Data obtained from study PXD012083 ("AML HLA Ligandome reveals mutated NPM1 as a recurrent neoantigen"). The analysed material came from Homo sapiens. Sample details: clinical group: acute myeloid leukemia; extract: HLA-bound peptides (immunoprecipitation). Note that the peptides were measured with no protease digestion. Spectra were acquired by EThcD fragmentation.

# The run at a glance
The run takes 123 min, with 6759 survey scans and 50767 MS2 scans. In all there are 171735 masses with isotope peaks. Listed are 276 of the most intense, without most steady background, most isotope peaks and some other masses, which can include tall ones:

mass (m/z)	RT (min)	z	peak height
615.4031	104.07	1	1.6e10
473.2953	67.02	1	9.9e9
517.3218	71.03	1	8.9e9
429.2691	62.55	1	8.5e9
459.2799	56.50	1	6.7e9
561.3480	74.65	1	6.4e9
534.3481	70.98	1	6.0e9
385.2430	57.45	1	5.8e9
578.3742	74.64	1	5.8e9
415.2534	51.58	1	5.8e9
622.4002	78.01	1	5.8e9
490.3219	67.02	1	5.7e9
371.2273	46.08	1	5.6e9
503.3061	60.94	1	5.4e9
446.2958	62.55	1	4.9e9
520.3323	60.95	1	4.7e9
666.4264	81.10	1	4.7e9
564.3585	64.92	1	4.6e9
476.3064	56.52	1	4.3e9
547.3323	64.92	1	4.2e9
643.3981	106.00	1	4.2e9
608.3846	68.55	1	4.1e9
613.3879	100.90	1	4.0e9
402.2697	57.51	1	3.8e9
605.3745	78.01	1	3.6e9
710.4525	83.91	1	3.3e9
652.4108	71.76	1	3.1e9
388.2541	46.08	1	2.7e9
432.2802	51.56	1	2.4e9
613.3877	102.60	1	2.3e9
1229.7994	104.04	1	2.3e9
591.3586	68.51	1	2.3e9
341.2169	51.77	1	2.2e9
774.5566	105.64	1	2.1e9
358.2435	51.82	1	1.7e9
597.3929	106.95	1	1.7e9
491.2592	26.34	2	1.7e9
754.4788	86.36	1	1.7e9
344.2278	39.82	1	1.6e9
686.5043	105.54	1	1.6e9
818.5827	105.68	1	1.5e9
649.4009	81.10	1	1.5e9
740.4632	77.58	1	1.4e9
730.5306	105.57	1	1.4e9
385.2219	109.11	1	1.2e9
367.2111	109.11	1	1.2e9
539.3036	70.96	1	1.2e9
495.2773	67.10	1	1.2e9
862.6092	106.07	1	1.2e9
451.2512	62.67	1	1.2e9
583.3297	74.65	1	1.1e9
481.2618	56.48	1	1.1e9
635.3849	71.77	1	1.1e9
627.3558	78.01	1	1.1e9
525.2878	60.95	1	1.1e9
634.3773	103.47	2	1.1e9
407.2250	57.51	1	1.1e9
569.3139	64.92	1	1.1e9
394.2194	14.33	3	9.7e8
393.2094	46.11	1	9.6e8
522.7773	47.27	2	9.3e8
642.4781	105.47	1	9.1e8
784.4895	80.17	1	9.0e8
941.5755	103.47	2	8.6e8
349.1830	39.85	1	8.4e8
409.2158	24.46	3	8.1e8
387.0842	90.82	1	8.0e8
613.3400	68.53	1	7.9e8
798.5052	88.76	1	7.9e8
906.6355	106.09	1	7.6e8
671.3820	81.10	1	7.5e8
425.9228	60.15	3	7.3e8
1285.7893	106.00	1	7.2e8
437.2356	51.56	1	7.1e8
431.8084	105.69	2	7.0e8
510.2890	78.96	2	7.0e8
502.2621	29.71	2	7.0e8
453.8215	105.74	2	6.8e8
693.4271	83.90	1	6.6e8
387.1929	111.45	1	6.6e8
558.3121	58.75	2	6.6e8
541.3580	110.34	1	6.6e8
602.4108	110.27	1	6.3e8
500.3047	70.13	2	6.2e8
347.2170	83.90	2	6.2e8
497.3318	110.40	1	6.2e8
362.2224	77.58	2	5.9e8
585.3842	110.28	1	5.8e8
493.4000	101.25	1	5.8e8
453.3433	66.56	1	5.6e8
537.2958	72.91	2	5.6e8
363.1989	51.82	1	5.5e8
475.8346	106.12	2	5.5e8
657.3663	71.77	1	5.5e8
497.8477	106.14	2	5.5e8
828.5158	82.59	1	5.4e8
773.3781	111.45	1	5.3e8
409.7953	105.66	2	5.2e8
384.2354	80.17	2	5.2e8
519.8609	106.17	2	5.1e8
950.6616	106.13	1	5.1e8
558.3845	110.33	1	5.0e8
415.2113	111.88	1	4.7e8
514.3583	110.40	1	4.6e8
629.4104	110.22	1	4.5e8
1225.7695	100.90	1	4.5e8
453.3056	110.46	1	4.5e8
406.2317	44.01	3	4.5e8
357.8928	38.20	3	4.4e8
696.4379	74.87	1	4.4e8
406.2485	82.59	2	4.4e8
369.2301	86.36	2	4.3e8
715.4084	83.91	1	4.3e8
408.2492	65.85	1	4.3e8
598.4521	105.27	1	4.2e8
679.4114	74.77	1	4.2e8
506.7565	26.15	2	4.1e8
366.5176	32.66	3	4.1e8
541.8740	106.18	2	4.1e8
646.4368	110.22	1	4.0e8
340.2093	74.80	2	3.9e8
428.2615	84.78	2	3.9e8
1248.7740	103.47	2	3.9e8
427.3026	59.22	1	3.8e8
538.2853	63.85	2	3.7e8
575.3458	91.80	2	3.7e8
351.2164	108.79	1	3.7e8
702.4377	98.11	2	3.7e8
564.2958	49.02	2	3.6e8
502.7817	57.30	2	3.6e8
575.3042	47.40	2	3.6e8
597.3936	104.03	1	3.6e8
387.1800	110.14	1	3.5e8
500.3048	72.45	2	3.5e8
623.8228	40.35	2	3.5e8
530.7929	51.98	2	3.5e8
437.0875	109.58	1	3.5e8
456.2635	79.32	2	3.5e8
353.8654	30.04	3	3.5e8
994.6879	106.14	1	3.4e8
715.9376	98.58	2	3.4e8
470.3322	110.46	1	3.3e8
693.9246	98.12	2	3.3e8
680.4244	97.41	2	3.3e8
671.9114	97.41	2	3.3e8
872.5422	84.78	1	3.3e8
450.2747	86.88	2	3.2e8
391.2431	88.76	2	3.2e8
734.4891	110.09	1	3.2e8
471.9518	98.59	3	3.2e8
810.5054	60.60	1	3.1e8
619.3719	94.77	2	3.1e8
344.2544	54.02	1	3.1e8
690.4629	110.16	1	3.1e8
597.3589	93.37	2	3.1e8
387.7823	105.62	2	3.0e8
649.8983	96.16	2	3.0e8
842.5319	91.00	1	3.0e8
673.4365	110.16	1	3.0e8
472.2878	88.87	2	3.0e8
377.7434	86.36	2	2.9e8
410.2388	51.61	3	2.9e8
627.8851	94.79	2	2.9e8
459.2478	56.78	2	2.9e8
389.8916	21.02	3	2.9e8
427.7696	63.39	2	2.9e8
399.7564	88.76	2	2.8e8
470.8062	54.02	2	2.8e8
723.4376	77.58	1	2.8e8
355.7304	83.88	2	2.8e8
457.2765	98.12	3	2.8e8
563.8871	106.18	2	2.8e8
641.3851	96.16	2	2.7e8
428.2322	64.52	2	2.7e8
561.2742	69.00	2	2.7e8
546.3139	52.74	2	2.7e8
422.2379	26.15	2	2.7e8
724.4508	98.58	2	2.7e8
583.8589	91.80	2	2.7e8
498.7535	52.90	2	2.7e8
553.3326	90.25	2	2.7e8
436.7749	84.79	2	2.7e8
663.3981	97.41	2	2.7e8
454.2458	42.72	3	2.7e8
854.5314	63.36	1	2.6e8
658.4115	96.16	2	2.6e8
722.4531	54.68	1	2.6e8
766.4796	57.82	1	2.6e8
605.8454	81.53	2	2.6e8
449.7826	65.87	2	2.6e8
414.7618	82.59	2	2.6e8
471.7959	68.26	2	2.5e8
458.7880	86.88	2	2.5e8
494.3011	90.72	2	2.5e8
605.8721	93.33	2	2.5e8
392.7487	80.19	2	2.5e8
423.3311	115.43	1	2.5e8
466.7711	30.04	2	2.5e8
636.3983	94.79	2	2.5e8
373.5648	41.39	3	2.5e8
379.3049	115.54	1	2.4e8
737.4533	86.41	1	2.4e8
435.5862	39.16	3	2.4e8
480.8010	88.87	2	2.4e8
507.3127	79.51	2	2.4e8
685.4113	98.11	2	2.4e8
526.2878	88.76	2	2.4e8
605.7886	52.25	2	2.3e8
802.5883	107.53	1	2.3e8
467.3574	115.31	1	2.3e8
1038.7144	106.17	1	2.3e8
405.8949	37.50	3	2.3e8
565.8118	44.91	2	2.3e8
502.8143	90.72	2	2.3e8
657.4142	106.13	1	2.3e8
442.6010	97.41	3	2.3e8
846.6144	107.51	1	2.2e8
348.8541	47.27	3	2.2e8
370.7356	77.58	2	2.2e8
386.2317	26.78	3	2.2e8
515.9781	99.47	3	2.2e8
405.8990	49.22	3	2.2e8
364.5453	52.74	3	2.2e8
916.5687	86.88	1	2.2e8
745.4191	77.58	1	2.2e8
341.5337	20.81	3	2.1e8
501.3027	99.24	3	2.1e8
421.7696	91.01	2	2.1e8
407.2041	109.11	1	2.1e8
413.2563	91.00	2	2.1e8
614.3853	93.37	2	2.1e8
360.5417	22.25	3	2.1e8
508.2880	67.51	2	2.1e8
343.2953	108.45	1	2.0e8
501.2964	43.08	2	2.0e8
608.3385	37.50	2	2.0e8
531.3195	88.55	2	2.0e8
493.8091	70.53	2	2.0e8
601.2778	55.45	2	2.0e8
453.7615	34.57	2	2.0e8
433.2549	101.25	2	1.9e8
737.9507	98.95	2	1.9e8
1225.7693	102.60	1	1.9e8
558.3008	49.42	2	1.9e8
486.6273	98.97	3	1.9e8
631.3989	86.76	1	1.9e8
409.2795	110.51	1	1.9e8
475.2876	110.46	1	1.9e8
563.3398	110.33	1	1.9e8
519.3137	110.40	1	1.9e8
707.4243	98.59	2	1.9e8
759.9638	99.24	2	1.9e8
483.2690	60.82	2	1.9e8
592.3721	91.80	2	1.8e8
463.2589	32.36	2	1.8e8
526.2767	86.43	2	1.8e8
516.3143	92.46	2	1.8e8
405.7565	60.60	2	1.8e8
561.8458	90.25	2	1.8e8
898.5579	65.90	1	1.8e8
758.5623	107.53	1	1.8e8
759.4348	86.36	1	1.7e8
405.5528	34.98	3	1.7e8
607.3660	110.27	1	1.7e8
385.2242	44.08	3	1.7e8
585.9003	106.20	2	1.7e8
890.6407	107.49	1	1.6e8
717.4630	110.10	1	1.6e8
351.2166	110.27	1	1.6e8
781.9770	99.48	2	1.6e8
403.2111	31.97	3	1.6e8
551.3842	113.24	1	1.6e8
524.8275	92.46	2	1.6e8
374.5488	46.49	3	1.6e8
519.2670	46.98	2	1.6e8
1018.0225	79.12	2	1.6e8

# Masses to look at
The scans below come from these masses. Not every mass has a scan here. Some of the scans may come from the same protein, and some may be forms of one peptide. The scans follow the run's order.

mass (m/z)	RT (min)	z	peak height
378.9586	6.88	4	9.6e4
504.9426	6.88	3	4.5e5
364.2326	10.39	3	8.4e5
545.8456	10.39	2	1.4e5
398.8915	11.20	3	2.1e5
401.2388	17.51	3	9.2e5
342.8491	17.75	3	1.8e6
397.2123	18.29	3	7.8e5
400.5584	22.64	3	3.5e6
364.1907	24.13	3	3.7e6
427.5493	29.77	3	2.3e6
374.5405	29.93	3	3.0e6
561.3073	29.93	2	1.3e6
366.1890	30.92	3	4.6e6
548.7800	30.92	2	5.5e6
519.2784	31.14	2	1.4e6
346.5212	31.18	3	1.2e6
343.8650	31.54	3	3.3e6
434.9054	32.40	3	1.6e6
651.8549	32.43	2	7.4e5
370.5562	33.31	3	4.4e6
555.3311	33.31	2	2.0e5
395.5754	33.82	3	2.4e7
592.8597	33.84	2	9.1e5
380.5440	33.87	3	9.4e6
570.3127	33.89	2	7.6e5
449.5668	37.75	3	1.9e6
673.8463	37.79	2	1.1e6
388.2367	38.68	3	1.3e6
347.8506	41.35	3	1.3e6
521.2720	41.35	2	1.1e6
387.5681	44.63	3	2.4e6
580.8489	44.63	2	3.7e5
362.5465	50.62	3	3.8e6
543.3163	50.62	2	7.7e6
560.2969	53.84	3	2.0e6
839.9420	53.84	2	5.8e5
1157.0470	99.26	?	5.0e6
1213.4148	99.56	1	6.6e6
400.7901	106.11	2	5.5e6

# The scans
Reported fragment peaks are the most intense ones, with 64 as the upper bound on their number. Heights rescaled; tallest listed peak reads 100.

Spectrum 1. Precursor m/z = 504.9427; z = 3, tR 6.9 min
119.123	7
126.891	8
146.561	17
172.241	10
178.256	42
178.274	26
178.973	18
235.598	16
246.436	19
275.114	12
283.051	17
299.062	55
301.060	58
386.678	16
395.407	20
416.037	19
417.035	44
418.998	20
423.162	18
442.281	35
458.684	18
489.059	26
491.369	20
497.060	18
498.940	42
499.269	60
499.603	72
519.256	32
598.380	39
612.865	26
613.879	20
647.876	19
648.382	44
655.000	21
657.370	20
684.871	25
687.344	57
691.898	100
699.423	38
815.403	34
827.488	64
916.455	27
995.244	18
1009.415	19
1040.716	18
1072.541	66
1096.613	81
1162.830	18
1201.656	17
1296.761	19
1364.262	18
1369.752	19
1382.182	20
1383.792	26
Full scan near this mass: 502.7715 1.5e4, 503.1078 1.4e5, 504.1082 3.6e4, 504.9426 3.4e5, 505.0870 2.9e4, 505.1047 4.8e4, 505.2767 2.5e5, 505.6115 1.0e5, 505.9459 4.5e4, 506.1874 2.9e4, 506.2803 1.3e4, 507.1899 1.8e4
Interpreted peaks: 657.37: y12++; 519.26: z5; 687.34: z7; 815.40: z8; 916.46: z9; 1072.54: z10; 684.87: z13++; 442.28: c4; 598.38: c5; 699.42: c6; 827.49: c7; 1096.61: c10; 612.87: c11++; 648.38: c12++; 691.90: c13++; 1201.66: z11+H; 1369.75: z13+H; 498.94: parent-H2O+++; 499.27: parent-NH3+++; 499.60: parent-NH3+++ iso1
ID: QAPKRTQAPTKASE
Posterior probability: 99%
Protein: Large ribosomal subunit protein eL29 (RPL29, P47914)

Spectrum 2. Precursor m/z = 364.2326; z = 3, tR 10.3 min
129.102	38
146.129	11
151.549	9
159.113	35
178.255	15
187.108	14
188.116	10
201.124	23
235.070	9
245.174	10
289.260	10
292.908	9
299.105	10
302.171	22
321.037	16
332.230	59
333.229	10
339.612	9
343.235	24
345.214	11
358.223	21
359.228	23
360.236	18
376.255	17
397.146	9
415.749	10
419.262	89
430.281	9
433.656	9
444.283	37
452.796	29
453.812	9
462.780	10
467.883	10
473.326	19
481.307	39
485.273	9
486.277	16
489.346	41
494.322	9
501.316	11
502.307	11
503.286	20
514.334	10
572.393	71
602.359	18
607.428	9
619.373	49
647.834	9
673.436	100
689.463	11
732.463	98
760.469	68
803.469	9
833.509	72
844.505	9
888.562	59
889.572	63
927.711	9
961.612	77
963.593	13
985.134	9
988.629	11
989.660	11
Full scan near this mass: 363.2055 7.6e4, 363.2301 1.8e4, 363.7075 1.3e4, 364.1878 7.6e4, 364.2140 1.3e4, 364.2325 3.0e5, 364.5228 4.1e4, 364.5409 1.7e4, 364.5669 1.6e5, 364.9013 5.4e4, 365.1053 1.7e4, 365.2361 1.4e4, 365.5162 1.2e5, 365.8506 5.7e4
Interpreted peaks: 376.26: y3; 489.35: y4; 245.17: y4++; 360.24: z3; 473.33: z4; 572.39: z5; 503.29: b4; 602.36: b5; 619.37: c5; 732.46: c6; 833.51: c7; 961.61: c8; 481.31: c8++; 129.10: y1-H2O; 359.23: y3-NH3; 485.27: b4-H2O; 358.22: parent-H2O+++; 343.24: internal-LTK
ID: ELIFVLTKK
Posterior probability: 95%
Protein: Extracellular matrix organizing protein FRAS1 (FRAS1, Q86XX4)

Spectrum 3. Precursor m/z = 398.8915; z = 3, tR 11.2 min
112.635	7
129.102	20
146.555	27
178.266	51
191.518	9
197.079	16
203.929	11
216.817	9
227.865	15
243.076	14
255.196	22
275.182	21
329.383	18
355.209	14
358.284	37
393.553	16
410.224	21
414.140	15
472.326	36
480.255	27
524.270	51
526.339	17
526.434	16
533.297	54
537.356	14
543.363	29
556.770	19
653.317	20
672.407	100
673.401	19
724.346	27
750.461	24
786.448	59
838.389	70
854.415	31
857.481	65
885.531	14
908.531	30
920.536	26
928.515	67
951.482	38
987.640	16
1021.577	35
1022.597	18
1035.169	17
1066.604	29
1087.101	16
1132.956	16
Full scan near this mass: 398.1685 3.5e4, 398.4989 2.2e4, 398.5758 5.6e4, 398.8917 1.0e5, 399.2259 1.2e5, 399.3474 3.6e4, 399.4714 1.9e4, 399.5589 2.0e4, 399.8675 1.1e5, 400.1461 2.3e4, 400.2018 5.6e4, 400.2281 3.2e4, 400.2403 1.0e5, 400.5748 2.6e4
Interpreted peaks: 355.21: y3; 854.42: y8; 410.22: z4; 524.27: z5; 653.32: z6; 724.35: z7; 838.39: z8; 951.48: z9; 526.34: b5; 358.28: c3; 472.33: c4; 543.36: c5; 672.41: c6; 786.45: c7; 857.48: c8; 928.52: c9; 533.30: c10++; 129.10: y1-H2O
ID: KVINAENAAHK
Posterior probability: 99%
Protein: Signal-induced proliferation-associated 1-like protein 3 (SIPA1L3, O60292) (or a close relative)

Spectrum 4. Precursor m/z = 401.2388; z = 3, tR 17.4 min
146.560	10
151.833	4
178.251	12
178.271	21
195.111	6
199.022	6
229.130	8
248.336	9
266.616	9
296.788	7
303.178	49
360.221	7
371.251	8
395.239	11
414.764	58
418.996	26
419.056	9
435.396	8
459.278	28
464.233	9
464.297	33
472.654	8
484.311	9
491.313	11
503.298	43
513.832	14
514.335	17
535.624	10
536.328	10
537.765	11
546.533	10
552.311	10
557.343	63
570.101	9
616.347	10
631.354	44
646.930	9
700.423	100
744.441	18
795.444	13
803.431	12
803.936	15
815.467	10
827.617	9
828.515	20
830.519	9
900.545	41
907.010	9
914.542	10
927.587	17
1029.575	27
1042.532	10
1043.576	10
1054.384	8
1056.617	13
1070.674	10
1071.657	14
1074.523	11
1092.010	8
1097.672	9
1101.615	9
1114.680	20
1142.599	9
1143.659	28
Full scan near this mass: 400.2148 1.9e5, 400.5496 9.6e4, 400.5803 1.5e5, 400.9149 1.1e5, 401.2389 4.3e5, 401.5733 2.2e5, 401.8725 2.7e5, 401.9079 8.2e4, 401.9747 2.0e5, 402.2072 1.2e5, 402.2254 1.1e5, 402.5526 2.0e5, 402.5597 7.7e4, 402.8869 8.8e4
Interpreted peaks: 503.30: z5; 631.35: z6; 744.44: z7; 900.55: z8; 1029.58: z9; 303.18: c2; 459.28: c3; 700.42: c5; 828.52: c6; 414.76: c6++; 927.59: c7; 464.30: c7++; 513.83: c8++; 557.34: c9++; 395.24: parent-H2O+++; 514.34: c8++ iso1
ID: RERIQKVVSS
Posterior probability: 99%
Protein: Nondiscriminating glutamyl-tRNA synthetase EARS2, mitochondrial (EARS2, Q5JPH6)

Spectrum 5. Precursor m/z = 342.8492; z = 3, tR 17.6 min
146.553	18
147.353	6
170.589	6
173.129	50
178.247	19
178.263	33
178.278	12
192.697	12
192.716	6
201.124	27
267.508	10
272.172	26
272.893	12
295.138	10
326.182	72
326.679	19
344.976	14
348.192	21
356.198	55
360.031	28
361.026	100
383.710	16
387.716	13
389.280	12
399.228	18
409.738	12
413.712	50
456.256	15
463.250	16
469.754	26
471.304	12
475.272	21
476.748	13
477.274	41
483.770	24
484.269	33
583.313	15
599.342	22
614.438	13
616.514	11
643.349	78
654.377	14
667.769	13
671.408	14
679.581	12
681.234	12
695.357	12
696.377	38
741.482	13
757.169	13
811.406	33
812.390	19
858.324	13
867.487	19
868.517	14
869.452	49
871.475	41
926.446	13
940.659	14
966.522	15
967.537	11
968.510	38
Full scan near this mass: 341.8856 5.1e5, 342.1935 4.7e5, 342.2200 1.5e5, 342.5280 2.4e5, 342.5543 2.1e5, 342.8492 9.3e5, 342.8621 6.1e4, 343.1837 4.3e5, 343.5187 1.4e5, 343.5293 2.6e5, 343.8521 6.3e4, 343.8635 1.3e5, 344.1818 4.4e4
Interpreted peaks: 272.17: y2; 654.38: y5; 356.20: y6++; 413.71: y7++; 463.25: y8++; 695.36: z6; 348.19: z6++; 201.12: b2; 643.35: c6; 869.45: c8; 696.38: z6+H; 811.41: z7+H; 173.13: a2
ID: TVDGPREPR
Posterior probability: 99%
Protein: Runt-related transcription factor 1 (RUNX1, Q01196) (or a close relative)

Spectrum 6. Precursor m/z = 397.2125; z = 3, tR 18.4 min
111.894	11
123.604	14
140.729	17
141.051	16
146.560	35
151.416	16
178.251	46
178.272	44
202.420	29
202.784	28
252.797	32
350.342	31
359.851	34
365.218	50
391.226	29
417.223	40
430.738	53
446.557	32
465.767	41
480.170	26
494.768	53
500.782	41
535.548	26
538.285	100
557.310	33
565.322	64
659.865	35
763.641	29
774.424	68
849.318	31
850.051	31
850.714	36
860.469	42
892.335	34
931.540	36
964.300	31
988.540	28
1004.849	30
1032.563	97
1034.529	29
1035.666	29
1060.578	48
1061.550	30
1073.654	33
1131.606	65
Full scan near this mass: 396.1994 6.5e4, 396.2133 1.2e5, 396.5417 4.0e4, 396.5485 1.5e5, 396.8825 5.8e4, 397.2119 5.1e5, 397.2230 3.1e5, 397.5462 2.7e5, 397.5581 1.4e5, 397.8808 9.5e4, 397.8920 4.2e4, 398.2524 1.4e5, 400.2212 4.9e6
Interpreted peaks: 774.42: z6; 465.77: z7++; 417.22: c3; 365.22: c5++; 860.47: c6; 430.74: c6++; 988.54: c7; 494.77: c7++; 538.29: c8++; 1060.58: z8+H
ID: NERRRMQSI
Posterior probability: 99%
Protein: Transcription factor AP-4 (TFAP4, Q01664)

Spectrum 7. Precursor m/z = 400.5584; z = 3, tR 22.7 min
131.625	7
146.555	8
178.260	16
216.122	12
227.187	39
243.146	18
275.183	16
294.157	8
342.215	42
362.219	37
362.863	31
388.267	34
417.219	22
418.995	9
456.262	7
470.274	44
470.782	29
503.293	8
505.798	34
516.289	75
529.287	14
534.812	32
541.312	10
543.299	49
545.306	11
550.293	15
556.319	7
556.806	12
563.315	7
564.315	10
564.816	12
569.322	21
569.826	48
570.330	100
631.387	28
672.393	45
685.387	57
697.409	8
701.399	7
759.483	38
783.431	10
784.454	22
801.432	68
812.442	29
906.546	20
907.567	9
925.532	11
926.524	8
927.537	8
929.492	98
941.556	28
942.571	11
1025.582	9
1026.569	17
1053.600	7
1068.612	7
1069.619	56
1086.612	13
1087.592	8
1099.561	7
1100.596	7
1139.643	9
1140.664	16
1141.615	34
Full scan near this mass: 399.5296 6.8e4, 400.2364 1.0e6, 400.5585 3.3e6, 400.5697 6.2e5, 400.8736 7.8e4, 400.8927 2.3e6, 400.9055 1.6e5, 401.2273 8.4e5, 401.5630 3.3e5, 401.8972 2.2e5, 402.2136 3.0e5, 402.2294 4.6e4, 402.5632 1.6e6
Interpreted peaks: 545.31: y4; 701.40: y5; 529.29: z4; 685.39: z5; 784.45: z6; 470.78: z7++; 1068.61: z8; 534.81: z8++; 417.22: c3; 516.29: c4; 672.39: c5; 801.43: c6; 929.49: c7; 543.30: c8++; 470.27: y7-NH3++; 1069.62: z8+H
ID: DQRVREQRI
Posterior probability: 99%
Protein: Ras GTPase-activating protein-binding protein 1 (G3BP1, Q13283)

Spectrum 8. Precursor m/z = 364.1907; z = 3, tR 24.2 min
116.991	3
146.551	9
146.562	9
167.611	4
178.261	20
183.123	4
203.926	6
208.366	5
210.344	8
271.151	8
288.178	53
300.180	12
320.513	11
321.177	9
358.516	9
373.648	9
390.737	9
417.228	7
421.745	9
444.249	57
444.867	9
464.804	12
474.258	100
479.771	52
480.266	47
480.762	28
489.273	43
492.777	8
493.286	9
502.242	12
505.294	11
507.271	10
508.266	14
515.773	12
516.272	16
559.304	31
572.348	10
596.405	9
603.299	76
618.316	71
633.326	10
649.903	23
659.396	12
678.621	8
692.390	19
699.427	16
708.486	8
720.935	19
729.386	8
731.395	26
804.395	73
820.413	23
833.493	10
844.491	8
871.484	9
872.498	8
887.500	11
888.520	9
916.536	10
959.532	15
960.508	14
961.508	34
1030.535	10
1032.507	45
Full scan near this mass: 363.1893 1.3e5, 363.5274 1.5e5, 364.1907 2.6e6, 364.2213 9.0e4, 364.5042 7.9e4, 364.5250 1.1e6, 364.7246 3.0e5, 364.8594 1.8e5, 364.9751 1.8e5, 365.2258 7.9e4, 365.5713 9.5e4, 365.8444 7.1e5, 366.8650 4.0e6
Interpreted peaks: 505.29: y4; 820.41: y6; 489.27: z4; 618.32: z5; 804.40: z6; 271.15: b2; 288.18: c2; 474.26: c3; 603.30: c4; 731.40: c5; 887.50: c6; 444.25: c6++; 479.77: c7++; 961.51: z7+H; 358.52: parent-NH3+++
ID: NRWEKRAM
Posterior probability: 99%
Protein: DnaJ homolog subfamily C member 21 (DNAJC21, Q5F1R6)

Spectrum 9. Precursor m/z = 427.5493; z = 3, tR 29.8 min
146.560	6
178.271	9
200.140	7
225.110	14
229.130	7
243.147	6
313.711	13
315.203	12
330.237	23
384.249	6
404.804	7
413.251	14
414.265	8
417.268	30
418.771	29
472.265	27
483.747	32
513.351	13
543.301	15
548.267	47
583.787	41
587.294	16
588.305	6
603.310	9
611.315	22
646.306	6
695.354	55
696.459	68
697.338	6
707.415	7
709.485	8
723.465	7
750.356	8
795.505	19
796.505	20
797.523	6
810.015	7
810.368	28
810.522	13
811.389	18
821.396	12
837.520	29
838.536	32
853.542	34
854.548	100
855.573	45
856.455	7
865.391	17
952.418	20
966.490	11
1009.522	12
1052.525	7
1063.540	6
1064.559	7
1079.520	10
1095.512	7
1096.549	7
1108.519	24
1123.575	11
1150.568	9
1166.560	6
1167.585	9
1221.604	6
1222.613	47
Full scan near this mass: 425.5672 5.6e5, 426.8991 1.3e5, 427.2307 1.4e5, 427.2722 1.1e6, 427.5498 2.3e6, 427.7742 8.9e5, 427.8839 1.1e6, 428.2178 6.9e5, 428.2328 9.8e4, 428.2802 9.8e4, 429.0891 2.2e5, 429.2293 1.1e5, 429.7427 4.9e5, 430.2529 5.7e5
Interpreted peaks: 603.31: y5; 472.27: z4; 587.29: z5; 750.36: z6; 865.39: z7; 952.42: z8; 1108.52: z9; 330.24: c2; 417.27: c3; 695.35: c5; 966.49: c7; 483.75: c7++; 548.27: c8++; 1166.56: c9; 583.79: c9++
ID: RRSDYDREAL
Posterior probability: 99%
Protein: Reticulocalbin-2 (RCN2, Q14257)

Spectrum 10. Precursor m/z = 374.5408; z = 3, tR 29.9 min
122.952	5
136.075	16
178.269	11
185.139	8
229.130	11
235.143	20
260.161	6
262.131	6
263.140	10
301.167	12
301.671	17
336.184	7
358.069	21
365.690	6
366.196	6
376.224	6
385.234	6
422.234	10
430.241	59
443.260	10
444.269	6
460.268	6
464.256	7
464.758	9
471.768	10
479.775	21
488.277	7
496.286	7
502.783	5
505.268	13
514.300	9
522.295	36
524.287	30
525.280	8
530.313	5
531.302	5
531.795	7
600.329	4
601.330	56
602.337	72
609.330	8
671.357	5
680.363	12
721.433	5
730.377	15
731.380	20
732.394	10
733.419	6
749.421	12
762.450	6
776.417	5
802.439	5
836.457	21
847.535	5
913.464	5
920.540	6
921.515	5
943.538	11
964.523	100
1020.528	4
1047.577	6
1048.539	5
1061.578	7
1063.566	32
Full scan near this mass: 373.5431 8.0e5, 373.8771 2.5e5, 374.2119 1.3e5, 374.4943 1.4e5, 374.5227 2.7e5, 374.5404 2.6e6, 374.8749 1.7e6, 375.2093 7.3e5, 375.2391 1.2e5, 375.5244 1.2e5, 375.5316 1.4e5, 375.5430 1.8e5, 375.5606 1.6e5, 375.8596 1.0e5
Interpreted peaks: 530.31: y4; 430.24: y7++; 479.78: y8++; 443.26: z3; 514.30: z4; 601.33: z5; 301.17: z5++; 730.38: z6; 365.69: z6++; 422.23: z7++; 471.77: z8++; 263.14: b2; 376.22: b3; 505.27: b4; 522.30: c4; 609.33: c5; 680.36: c6; 836.46: c7; 964.52: c8; 600.33: y5-NH3; 444.27: z3+H; 602.34: z5+H; 731.38: z6+H; 943.54: z8+H; 235.14: a2; 136.08: Imm-Y
ID: YVIESARQR
Posterior probability: 99%
Protein: Transcription factor SPT20 homolog (SUPT20H, Q8NEM7)

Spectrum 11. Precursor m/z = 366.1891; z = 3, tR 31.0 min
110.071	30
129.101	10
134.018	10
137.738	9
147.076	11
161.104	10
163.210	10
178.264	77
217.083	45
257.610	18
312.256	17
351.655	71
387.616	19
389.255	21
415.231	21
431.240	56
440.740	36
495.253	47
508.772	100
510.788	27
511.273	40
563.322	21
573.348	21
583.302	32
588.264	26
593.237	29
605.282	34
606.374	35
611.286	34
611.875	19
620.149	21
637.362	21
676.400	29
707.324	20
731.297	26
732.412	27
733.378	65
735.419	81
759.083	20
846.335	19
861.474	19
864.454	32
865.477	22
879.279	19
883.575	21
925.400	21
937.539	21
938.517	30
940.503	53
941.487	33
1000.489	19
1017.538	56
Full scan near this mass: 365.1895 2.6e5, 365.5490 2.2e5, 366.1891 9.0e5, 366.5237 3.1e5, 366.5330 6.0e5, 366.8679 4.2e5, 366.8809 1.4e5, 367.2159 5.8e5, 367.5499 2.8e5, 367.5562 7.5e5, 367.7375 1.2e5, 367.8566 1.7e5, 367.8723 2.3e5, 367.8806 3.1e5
Interpreted peaks: 440.74: y7++; 606.37: z5; 735.42: z6; 864.45: z7; 217.08: b2; 605.28: c5; 733.38: c6; 861.47: c7; 431.24: c7++
ID: SEEELKKAY
Posterior probability: 99%
Protein: DnaJ homolog subfamily C member 21 (DNAJC21, Q5F1R6)

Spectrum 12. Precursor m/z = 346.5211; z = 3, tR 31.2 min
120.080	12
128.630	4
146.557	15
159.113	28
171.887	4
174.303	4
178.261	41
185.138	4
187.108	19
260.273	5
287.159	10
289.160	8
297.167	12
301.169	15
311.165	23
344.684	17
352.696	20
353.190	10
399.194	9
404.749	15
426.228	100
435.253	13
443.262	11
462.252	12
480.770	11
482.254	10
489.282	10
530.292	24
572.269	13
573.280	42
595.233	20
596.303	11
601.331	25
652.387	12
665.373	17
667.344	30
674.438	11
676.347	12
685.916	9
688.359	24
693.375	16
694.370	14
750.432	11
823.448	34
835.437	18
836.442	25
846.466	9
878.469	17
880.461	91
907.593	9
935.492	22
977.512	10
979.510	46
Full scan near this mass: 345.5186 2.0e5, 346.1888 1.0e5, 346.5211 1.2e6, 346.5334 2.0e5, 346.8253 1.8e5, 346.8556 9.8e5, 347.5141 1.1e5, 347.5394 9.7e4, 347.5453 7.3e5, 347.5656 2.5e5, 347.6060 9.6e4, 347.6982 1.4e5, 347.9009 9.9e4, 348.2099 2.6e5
Interpreted peaks: 352.70: y7++; 426.23: y8++; 443.26: z4; 530.29: z5; 601.33: z6; 301.17: z6++; 688.36: z7; 344.68: z7++; 835.44: z8; 187.11: b2; 596.30: c6; 667.34: c7; 823.45: c8; 880.46: c9; 836.44: z8+H; 159.11: a2; 120.08: Imm-F
ID: SVFSASARGR
Posterior probability: 99%
Protein: E3 ubiquitin-protein ligase RNF19B (RNF19B, Q6ZMZ0)

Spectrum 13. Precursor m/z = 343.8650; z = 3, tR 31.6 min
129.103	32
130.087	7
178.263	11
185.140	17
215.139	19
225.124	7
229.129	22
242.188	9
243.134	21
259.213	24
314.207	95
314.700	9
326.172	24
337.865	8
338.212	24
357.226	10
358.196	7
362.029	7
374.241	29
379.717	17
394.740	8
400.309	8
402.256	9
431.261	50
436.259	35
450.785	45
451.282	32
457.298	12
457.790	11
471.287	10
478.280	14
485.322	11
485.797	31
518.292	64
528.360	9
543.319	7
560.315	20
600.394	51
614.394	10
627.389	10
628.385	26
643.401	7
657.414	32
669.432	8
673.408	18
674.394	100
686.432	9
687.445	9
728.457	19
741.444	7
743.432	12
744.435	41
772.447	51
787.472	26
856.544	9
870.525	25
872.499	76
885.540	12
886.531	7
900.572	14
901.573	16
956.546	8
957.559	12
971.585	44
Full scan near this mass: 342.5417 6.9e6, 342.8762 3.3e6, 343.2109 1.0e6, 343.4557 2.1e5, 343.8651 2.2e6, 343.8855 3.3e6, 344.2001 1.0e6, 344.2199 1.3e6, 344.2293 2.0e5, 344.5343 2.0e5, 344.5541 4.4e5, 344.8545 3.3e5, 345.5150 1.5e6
Interpreted peaks: 643.40: y5; 379.72: y6++; 436.26: y7++; 358.20: z3; 471.29: z4; 627.39: z5; 956.55: z8; 560.32: c5; 673.41: c6; 744.44: c7; 872.50: c8; 743.43: c7-H; 337.87: parent-H2O+++
ID: GTIDRIAQR
Posterior probability: 99%
Protein: Sorting nexin-30 (SNX30, Q5VWJ9)

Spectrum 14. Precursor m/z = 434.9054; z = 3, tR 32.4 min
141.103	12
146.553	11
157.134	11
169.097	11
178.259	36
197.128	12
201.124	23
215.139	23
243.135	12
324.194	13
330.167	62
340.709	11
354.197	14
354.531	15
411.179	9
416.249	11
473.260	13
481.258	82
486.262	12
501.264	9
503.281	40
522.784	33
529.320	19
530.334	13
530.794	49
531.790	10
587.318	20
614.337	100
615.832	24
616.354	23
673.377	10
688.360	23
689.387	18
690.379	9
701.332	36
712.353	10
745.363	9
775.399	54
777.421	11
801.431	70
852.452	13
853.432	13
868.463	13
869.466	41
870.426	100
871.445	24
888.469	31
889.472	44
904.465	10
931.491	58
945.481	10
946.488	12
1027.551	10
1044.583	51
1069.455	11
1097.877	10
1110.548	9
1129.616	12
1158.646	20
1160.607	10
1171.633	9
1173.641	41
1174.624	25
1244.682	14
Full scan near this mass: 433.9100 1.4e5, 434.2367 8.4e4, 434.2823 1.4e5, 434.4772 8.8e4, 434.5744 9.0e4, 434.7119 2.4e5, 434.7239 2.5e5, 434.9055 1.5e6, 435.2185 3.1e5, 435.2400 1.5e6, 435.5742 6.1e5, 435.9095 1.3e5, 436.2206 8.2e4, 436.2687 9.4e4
Interpreted peaks: 689.39: y6; 481.26: y9++; 530.79: y10++; 354.20: y10+++; 1173.64: y11; 529.32: z4; 616.35: z5; 673.38: z6; 801.43: z7; 888.47: z8; 945.48: z9; 243.14: b2; 486.26: b5; 1027.55: b10; 416.25: c4; 503.28: c5; 688.36: c7; 775.40: c8; 931.49: c9; 1044.58: c10; 522.78: c10++; 587.32: c11++; 889.47: z8+H; 946.49: z9+H; 1158.65: z11+H; 324.19: b3-H2O; 215.14: a2; 354.53: y10+++ iso1
ID: EIVGSQGSRLEK
Posterior probability: 99%
Protein: Copine-8 (CPNE8, Q86YQ8)

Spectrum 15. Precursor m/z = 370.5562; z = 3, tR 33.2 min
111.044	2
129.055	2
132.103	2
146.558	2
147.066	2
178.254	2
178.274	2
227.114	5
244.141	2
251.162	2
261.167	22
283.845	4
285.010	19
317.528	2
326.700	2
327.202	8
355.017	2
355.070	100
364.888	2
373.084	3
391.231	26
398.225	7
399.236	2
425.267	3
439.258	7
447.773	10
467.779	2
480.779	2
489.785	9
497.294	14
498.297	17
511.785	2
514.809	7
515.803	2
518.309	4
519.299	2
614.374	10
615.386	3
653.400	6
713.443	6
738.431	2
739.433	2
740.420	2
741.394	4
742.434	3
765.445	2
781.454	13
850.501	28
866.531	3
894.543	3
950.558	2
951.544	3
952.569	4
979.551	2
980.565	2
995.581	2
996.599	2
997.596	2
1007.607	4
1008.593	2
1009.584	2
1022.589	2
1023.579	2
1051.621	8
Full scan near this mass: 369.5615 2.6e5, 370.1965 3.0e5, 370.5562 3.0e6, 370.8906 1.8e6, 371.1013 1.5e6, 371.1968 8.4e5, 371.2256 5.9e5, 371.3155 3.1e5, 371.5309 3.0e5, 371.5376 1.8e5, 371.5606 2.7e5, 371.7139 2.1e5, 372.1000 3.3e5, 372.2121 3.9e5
Interpreted peaks: 132.10: y1; 866.53: y7; 614.37: z5; 713.44: z6; 850.50: z7; 244.14: b2; 439.26: b7++; 489.79: b8++; 261.17: c2; 398.23: c3; 497.29: c4; 653.40: c5; 327.20: c5++; 781.45: c6; 391.23: c6++; 894.54: c7; 447.77: c7++; 995.58: c8; 498.30: c8++; 615.39: z5+H; 1007.61: z8+H; 227.11: b2-NH3; 480.78: b8-H2O++
ID: SRHVRQLTI
Posterior probability: 99%
Protein: Leucine-rich repeat-containing protein 41 (LRRC41, Q15345)

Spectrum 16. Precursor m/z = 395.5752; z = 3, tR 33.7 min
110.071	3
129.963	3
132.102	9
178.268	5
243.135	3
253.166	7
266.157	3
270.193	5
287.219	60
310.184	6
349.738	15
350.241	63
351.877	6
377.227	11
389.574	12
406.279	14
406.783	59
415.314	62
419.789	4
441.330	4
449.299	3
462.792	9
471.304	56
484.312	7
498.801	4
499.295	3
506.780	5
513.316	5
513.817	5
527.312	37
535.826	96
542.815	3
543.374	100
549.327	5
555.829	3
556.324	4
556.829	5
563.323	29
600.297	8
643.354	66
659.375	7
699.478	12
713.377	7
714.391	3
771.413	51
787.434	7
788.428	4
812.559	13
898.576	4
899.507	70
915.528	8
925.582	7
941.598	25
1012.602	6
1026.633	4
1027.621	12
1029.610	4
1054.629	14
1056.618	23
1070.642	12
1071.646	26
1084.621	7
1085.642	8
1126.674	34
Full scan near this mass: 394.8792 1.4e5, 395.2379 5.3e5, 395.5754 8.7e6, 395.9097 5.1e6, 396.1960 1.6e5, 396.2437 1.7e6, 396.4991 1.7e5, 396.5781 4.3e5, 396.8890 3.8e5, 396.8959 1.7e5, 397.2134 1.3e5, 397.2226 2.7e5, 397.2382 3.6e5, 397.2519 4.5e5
Interpreted peaks: 132.10: y1; 659.38: y5; 787.43: y6; 915.53: y7; 643.35: z5; 771.41: z6; 899.51: z7; 270.19: b2; 462.79: b7++; 527.31: b8++; 287.22: c2; 415.31: c3; 543.37: c4; 699.48: c5; 350.24: c5++; 812.56: c6; 406.78: c6++; 941.60: c7; 471.30: c7++; 1070.64: c8; 535.83: c8++; 243.14: y2-H2O; 1056.62: z8+H; 253.17: b2-NH3; 389.57: parent-H2O+++
ID: LRKQRLEEL
Posterior probability: 99%
Protein: Guanine nucleotide-binding protein-like 3 (GNL3, Q9BVP2)

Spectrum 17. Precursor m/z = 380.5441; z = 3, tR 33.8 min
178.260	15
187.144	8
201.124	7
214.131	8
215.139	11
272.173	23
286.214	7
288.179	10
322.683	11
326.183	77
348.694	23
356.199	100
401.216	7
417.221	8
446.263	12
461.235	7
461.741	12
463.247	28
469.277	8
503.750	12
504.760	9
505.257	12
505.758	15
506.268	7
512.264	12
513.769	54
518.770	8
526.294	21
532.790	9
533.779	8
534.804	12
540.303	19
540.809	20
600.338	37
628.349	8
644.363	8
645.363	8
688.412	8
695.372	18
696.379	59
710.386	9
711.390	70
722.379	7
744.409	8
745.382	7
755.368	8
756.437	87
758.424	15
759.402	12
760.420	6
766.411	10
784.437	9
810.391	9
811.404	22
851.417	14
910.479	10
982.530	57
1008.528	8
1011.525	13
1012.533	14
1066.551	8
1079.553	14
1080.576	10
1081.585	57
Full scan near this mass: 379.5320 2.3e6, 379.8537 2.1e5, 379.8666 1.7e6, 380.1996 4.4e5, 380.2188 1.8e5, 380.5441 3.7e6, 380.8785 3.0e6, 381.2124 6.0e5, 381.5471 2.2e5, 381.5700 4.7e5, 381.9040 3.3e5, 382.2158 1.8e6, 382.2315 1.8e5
Relative to scan 5, this peptide measures about 113.08 Da heavier. Recurring here: that scan's y2, y6++, y8++ and z6. Shifted by that mass: scan 5's c6 to 756.44 (c7 here), c8 to 982.53 (c9 here).
Interpreted peaks: 272.17: y2; 401.22: y3; 711.39: y6; 356.20: y6++; 463.25: y8++; 513.77: y9++; 695.37: z6; 810.39: z7; 505.76: z9++; 215.14: b2; 446.26: c4; 600.34: c6; 756.44: c7; 982.53: c9; 1008.53: y9-H2O; 504.76: y9-H2O++; 505.26: y9-NH3++; 696.38: z6+H; 811.40: z7+H; 910.48: z8+H; 1011.53: z9+H; 722.38: b7-NH3; 851.42: b8-NH3; 187.14: a2; 286.21: a3; 201.12: internal-TV; 1012.53: z9+H iso1
ID: ITVDGPREPR
Posterior probability: 99%
Protein: Runt-related transcription factor 1 (RUNX1, Q01196)

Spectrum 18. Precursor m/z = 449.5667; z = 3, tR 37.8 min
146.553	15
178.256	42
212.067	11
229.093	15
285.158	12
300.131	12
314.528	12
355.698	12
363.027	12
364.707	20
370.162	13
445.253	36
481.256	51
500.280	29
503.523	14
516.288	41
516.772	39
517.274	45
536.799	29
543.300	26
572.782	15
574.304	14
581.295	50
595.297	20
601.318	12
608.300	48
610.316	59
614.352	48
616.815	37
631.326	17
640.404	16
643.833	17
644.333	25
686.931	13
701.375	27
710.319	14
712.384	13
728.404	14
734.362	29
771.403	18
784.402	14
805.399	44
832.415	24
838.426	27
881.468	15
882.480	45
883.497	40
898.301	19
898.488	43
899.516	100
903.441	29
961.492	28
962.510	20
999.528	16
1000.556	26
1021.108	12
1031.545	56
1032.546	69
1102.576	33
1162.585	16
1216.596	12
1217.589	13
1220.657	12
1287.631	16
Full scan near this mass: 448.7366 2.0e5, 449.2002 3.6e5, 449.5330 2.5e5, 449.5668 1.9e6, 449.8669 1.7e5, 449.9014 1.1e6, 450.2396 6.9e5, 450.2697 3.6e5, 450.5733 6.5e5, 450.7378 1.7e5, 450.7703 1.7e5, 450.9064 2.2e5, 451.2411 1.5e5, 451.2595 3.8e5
Interpreted peaks: 616.82: y12++; 543.30: z5; 701.38: z7; 832.42: z8; 903.44: z9; 1031.55: z10; 1102.58: z11; 229.09: b2; 300.13: b3; 572.78: b11++; 608.30: b12++; 445.25: c4; 516.29: c5; 734.36: c7; 805.40: c8; 961.49: c9; 481.26: c9++; 1032.55: c10; 516.77: c10++; 581.30: c11++; 212.07: b2-NH3; 517.27: c10++ iso1
ID: NNAKAMSARAEAI
Posterior probability: 99%
Protein: Large ribosomal subunit protein eL29 (RPL29, P47914)

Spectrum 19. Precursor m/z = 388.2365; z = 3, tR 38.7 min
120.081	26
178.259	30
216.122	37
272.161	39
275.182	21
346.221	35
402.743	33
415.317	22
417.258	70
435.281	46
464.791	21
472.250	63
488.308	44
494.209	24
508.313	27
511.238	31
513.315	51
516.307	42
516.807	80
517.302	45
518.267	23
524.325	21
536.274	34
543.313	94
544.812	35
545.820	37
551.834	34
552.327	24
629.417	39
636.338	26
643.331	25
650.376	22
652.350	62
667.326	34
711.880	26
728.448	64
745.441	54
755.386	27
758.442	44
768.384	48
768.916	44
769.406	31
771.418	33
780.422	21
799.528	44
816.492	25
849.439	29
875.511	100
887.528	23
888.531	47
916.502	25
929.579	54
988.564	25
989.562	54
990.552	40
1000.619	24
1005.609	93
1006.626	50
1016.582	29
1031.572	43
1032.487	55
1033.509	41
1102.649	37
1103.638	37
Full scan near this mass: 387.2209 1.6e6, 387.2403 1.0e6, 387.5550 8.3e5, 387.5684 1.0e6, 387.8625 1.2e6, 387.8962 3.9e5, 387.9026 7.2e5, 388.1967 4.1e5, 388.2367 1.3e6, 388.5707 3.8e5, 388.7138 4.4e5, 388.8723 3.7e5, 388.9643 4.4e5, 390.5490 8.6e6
Interpreted peaks: 508.31: y9++; 629.42: z5; 799.53: z7; 464.79: z8++; 518.27: b5; 988.56: b9; 636.34: c6; 1005.61: c9; 929.58: z8+H; 1000.62: z9+H; 120.08: Imm-F
ID: FAEGITKIKR
Posterior probability: 90%
Protein: Exosome RNA helicase MTR4 (MTREX, P42285)

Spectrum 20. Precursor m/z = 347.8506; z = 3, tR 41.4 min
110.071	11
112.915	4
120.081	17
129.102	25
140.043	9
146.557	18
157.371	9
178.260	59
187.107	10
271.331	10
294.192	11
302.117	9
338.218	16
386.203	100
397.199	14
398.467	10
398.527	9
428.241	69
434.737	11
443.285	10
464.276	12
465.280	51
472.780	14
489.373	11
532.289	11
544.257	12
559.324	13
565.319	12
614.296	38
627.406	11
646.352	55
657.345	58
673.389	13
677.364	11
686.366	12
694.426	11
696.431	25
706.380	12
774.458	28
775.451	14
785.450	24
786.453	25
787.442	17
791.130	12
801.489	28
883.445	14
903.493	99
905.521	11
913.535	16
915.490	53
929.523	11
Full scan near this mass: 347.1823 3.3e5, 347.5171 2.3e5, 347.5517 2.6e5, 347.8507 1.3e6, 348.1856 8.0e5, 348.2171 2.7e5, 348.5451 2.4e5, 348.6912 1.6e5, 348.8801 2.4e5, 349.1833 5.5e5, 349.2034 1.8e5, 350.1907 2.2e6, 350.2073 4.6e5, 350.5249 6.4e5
Interpreted peaks: 397.20: z3; 544.26: z4; 657.35: z5; 785.45: z6; 386.20: c3; 646.35: c5; 774.46: c6; 903.49: c7; 786.45: z6+H; 915.49: z7+H; 434.74: b7-H2O++; 110.07: Imm-H; 120.08: Imm-F
ID: [Gln->pyro-Glu]-QEKLFKEH
Posterior probability: 99%
Protein: Histone-lysine N-methyltransferase KMT5B (KMT5B, Q4FZB7)

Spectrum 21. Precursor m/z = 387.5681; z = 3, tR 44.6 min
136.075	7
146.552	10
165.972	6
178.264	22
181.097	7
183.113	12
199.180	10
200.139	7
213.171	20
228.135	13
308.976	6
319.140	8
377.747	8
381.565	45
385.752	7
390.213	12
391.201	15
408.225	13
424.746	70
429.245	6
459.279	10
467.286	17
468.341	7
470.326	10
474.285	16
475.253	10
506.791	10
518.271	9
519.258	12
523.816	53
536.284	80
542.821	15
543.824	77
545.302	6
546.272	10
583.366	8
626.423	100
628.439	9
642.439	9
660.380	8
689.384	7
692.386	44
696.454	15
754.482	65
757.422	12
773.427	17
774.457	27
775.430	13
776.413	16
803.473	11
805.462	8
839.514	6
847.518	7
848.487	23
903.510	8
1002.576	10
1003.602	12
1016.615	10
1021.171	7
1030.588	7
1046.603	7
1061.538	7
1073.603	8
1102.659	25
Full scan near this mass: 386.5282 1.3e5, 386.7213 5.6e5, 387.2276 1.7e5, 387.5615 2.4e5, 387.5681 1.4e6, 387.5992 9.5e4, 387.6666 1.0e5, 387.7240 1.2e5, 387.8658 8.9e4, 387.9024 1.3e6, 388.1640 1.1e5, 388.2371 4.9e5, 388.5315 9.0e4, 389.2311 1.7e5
Interpreted peaks: 642.44: y5; 385.75: y6++; 467.29: y7++; 470.33: z4; 626.42: z5; 754.48: z6; 377.75: z6++; 459.28: z7++; 1016.62: z8; 228.14: b2; 391.20: b3; 519.26: b4; 408.23: c3; 536.28: c4; 692.39: c5; 848.49: c6; 424.75: c6++; 474.29: c7++; 523.82: c8++; 506.79: b8-NH3++; 200.14: a2; 381.57: parent-H2O+++; 136.08: Imm-Y
ID: QVYQRRVVL
Posterior probability: 99%
Protein: Putative pre-mRNA-splicing factor ATP-dependent RNA helicase DHX32 (DHX32, Q7L7V1)

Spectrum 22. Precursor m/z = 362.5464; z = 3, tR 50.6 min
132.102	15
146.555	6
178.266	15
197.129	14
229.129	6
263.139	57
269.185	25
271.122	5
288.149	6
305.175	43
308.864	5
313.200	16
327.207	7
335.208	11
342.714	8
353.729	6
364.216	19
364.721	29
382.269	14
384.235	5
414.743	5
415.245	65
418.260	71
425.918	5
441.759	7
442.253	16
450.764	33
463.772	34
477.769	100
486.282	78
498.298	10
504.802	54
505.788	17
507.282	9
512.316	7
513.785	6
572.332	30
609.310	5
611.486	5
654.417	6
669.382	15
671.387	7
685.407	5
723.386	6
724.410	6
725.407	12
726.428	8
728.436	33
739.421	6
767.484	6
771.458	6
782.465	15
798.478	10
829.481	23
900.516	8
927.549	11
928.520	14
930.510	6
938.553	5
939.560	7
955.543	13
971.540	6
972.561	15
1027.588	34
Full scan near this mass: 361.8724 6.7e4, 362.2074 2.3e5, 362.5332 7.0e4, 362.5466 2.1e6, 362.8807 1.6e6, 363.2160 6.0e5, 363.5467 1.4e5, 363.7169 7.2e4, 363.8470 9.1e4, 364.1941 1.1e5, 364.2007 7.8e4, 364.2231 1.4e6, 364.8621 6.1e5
Interpreted peaks: 132.10: y1; 685.41: y7; 798.48: y8; 669.38: z7; 782.47: z8; 288.15: b2; 442.25: b8++; 477.77: b9++; 305.18: c2; 418.26: c3; 572.33: c5; 728.44: c6; 364.72: c6++; 829.48: c7; 415.25: c7++; 900.52: c8; 450.76: c8++; 486.28: c9++; 271.12: b2-NH3
ID: MRLGPRTAAL
Posterior probability: 99%
Protein: Reticulocalbin-2 (RCN2, Q14257)

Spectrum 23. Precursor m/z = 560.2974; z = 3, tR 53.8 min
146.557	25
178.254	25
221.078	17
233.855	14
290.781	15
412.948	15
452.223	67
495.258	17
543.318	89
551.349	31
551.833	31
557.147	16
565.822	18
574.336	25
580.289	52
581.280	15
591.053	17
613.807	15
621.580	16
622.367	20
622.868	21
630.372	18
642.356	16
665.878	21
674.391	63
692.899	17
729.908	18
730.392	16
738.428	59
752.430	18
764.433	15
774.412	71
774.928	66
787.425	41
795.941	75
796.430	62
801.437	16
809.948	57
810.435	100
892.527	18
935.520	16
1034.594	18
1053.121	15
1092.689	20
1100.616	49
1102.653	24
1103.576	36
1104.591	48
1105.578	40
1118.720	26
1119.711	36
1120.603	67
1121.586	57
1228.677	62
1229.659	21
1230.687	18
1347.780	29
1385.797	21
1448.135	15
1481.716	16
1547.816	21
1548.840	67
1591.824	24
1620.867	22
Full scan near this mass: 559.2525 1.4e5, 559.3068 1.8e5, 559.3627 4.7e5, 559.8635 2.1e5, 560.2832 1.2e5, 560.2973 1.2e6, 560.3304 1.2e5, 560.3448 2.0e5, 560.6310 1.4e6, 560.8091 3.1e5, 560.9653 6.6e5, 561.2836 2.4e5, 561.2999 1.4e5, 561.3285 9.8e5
Interpreted peaks: 221.08: y2; 1100.62: z10; 1228.68: z11; 692.90: z12++; 1547.82: z13; 774.41: z13++; 565.82: b9++; 622.37: b10++; 665.88: b11++; 729.91: b12++; 787.43: b13++; 452.22: c3; 580.29: c4; 935.52: c7; 1034.59: c8; 574.34: c9++; 1347.78: c11; 674.39: c11++; 738.43: c12++; 795.94: c13++; 1548.84: z13+H; 622.87: b10++ iso1
ID: DYRQKQVVILSQDS
Posterior probability: 99%
Protein: Uridine-cytidine kinase 2 (UCK2, Q9BZX2)

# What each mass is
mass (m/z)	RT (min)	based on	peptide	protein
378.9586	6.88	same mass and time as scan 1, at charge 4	QAPKRTQAPTKASE	RPL29
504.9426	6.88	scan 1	QAPKRTQAPTKASE	RPL29
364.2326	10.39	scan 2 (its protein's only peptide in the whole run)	ELIFVLTKK	FRAS1 (rests on one peptide)
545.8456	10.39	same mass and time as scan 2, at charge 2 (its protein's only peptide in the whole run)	ELIFVLTKK	FRAS1 (rests on one peptide)
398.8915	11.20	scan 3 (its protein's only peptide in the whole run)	KVINAENAAHK	SIPA1L3 (or a close relative) (rests on one peptide)
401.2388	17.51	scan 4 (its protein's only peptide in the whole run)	RERIQKVVSS	EARS2 (rests on one peptide)
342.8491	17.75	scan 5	TVDGPREPR	RUNX1 (or a close relative)
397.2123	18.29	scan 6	NERRRMQSI	TFAP4
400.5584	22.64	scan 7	DQRVREQRI	G3BP1
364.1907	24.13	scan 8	NRWEKRAM	DNAJC21
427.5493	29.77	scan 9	RRSDYDREAL	RCN2
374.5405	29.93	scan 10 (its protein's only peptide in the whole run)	YVIESARQR	SUPT20H (rests on one peptide)
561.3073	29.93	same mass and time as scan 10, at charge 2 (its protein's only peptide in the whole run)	YVIESARQR	SUPT20H (rests on one peptide)
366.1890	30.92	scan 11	SEEELKKAY	DNAJC21
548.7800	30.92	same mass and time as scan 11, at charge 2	SEEELKKAY	DNAJC21
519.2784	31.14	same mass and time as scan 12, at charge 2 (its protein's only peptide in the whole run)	SVFSASARGR	RNF19B (rests on one peptide)
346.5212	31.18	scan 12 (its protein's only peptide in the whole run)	SVFSASARGR	RNF19B (rests on one peptide)
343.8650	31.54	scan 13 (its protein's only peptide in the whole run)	GTIDRIAQR	SNX30 (rests on one peptide)
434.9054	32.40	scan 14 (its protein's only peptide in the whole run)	EIVGSQGSRLEK	CPNE8 (rests on one peptide)
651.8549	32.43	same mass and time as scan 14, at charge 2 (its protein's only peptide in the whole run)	EIVGSQGSRLEK	CPNE8 (rests on one peptide)
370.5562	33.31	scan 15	SRHVRQLTI	LRRC41
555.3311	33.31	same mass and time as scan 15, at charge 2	SRHVRQLTI	LRRC41
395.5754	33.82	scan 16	LRKQRLEEL	GNL3
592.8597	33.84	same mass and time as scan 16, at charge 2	LRKQRLEEL	GNL3
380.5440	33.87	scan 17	ITVDGPREPR	RUNX1
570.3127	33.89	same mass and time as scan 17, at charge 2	ITVDGPREPR	RUNX1
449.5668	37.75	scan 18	NNAKAMSARAEAI	RPL29
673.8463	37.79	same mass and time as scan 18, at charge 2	NNAKAMSARAEAI	RPL29
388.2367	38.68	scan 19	FAEGITKIKR	MTREX
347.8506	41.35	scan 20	[Gln->pyro-Glu]-QEKLFKEH	KMT5B
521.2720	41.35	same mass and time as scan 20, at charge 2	[Gln->pyro-Glu]-QEKLFKEH	KMT5B
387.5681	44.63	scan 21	QVYQRRVVL	DHX32
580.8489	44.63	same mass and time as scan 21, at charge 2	QVYQRRVVL	DHX32
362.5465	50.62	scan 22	MRLGPRTAAL	RCN2
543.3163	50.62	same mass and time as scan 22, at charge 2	MRLGPRTAAL	RCN2
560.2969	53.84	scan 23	DYRQKQVVILSQDS	UCK2
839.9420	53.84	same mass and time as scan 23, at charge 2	DYRQKQVVILSQDS	UCK2
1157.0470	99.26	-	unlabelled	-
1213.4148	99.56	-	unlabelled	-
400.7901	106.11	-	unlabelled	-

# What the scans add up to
- Scans 1 and 18: 2 peptides of Large ribosomal subunit protein eL29 (RPL29, P47914). These scans cover residues 60-72 and 146-159 of its 159 residues.
- Scans 5 and 17: 2 peptides of Runt-related transcription factor 1 (RUNX1, Q01196). These scans cover residues 168-177 of its 453 residues. 1 of the peptides could also come from a close relative.
- Scans 8 and 11: 2 peptides of DnaJ homolog subfamily C member 21 (DNAJC21, Q5F1R6). These scans cover residues 15-23 and 177-184 of its 531 residues.
- Scans 9 and 22: 2 peptides of Reticulocalbin-2 (RCN2, Q14257). These scans cover residues 1-10 and 35-44 of its 317 residues.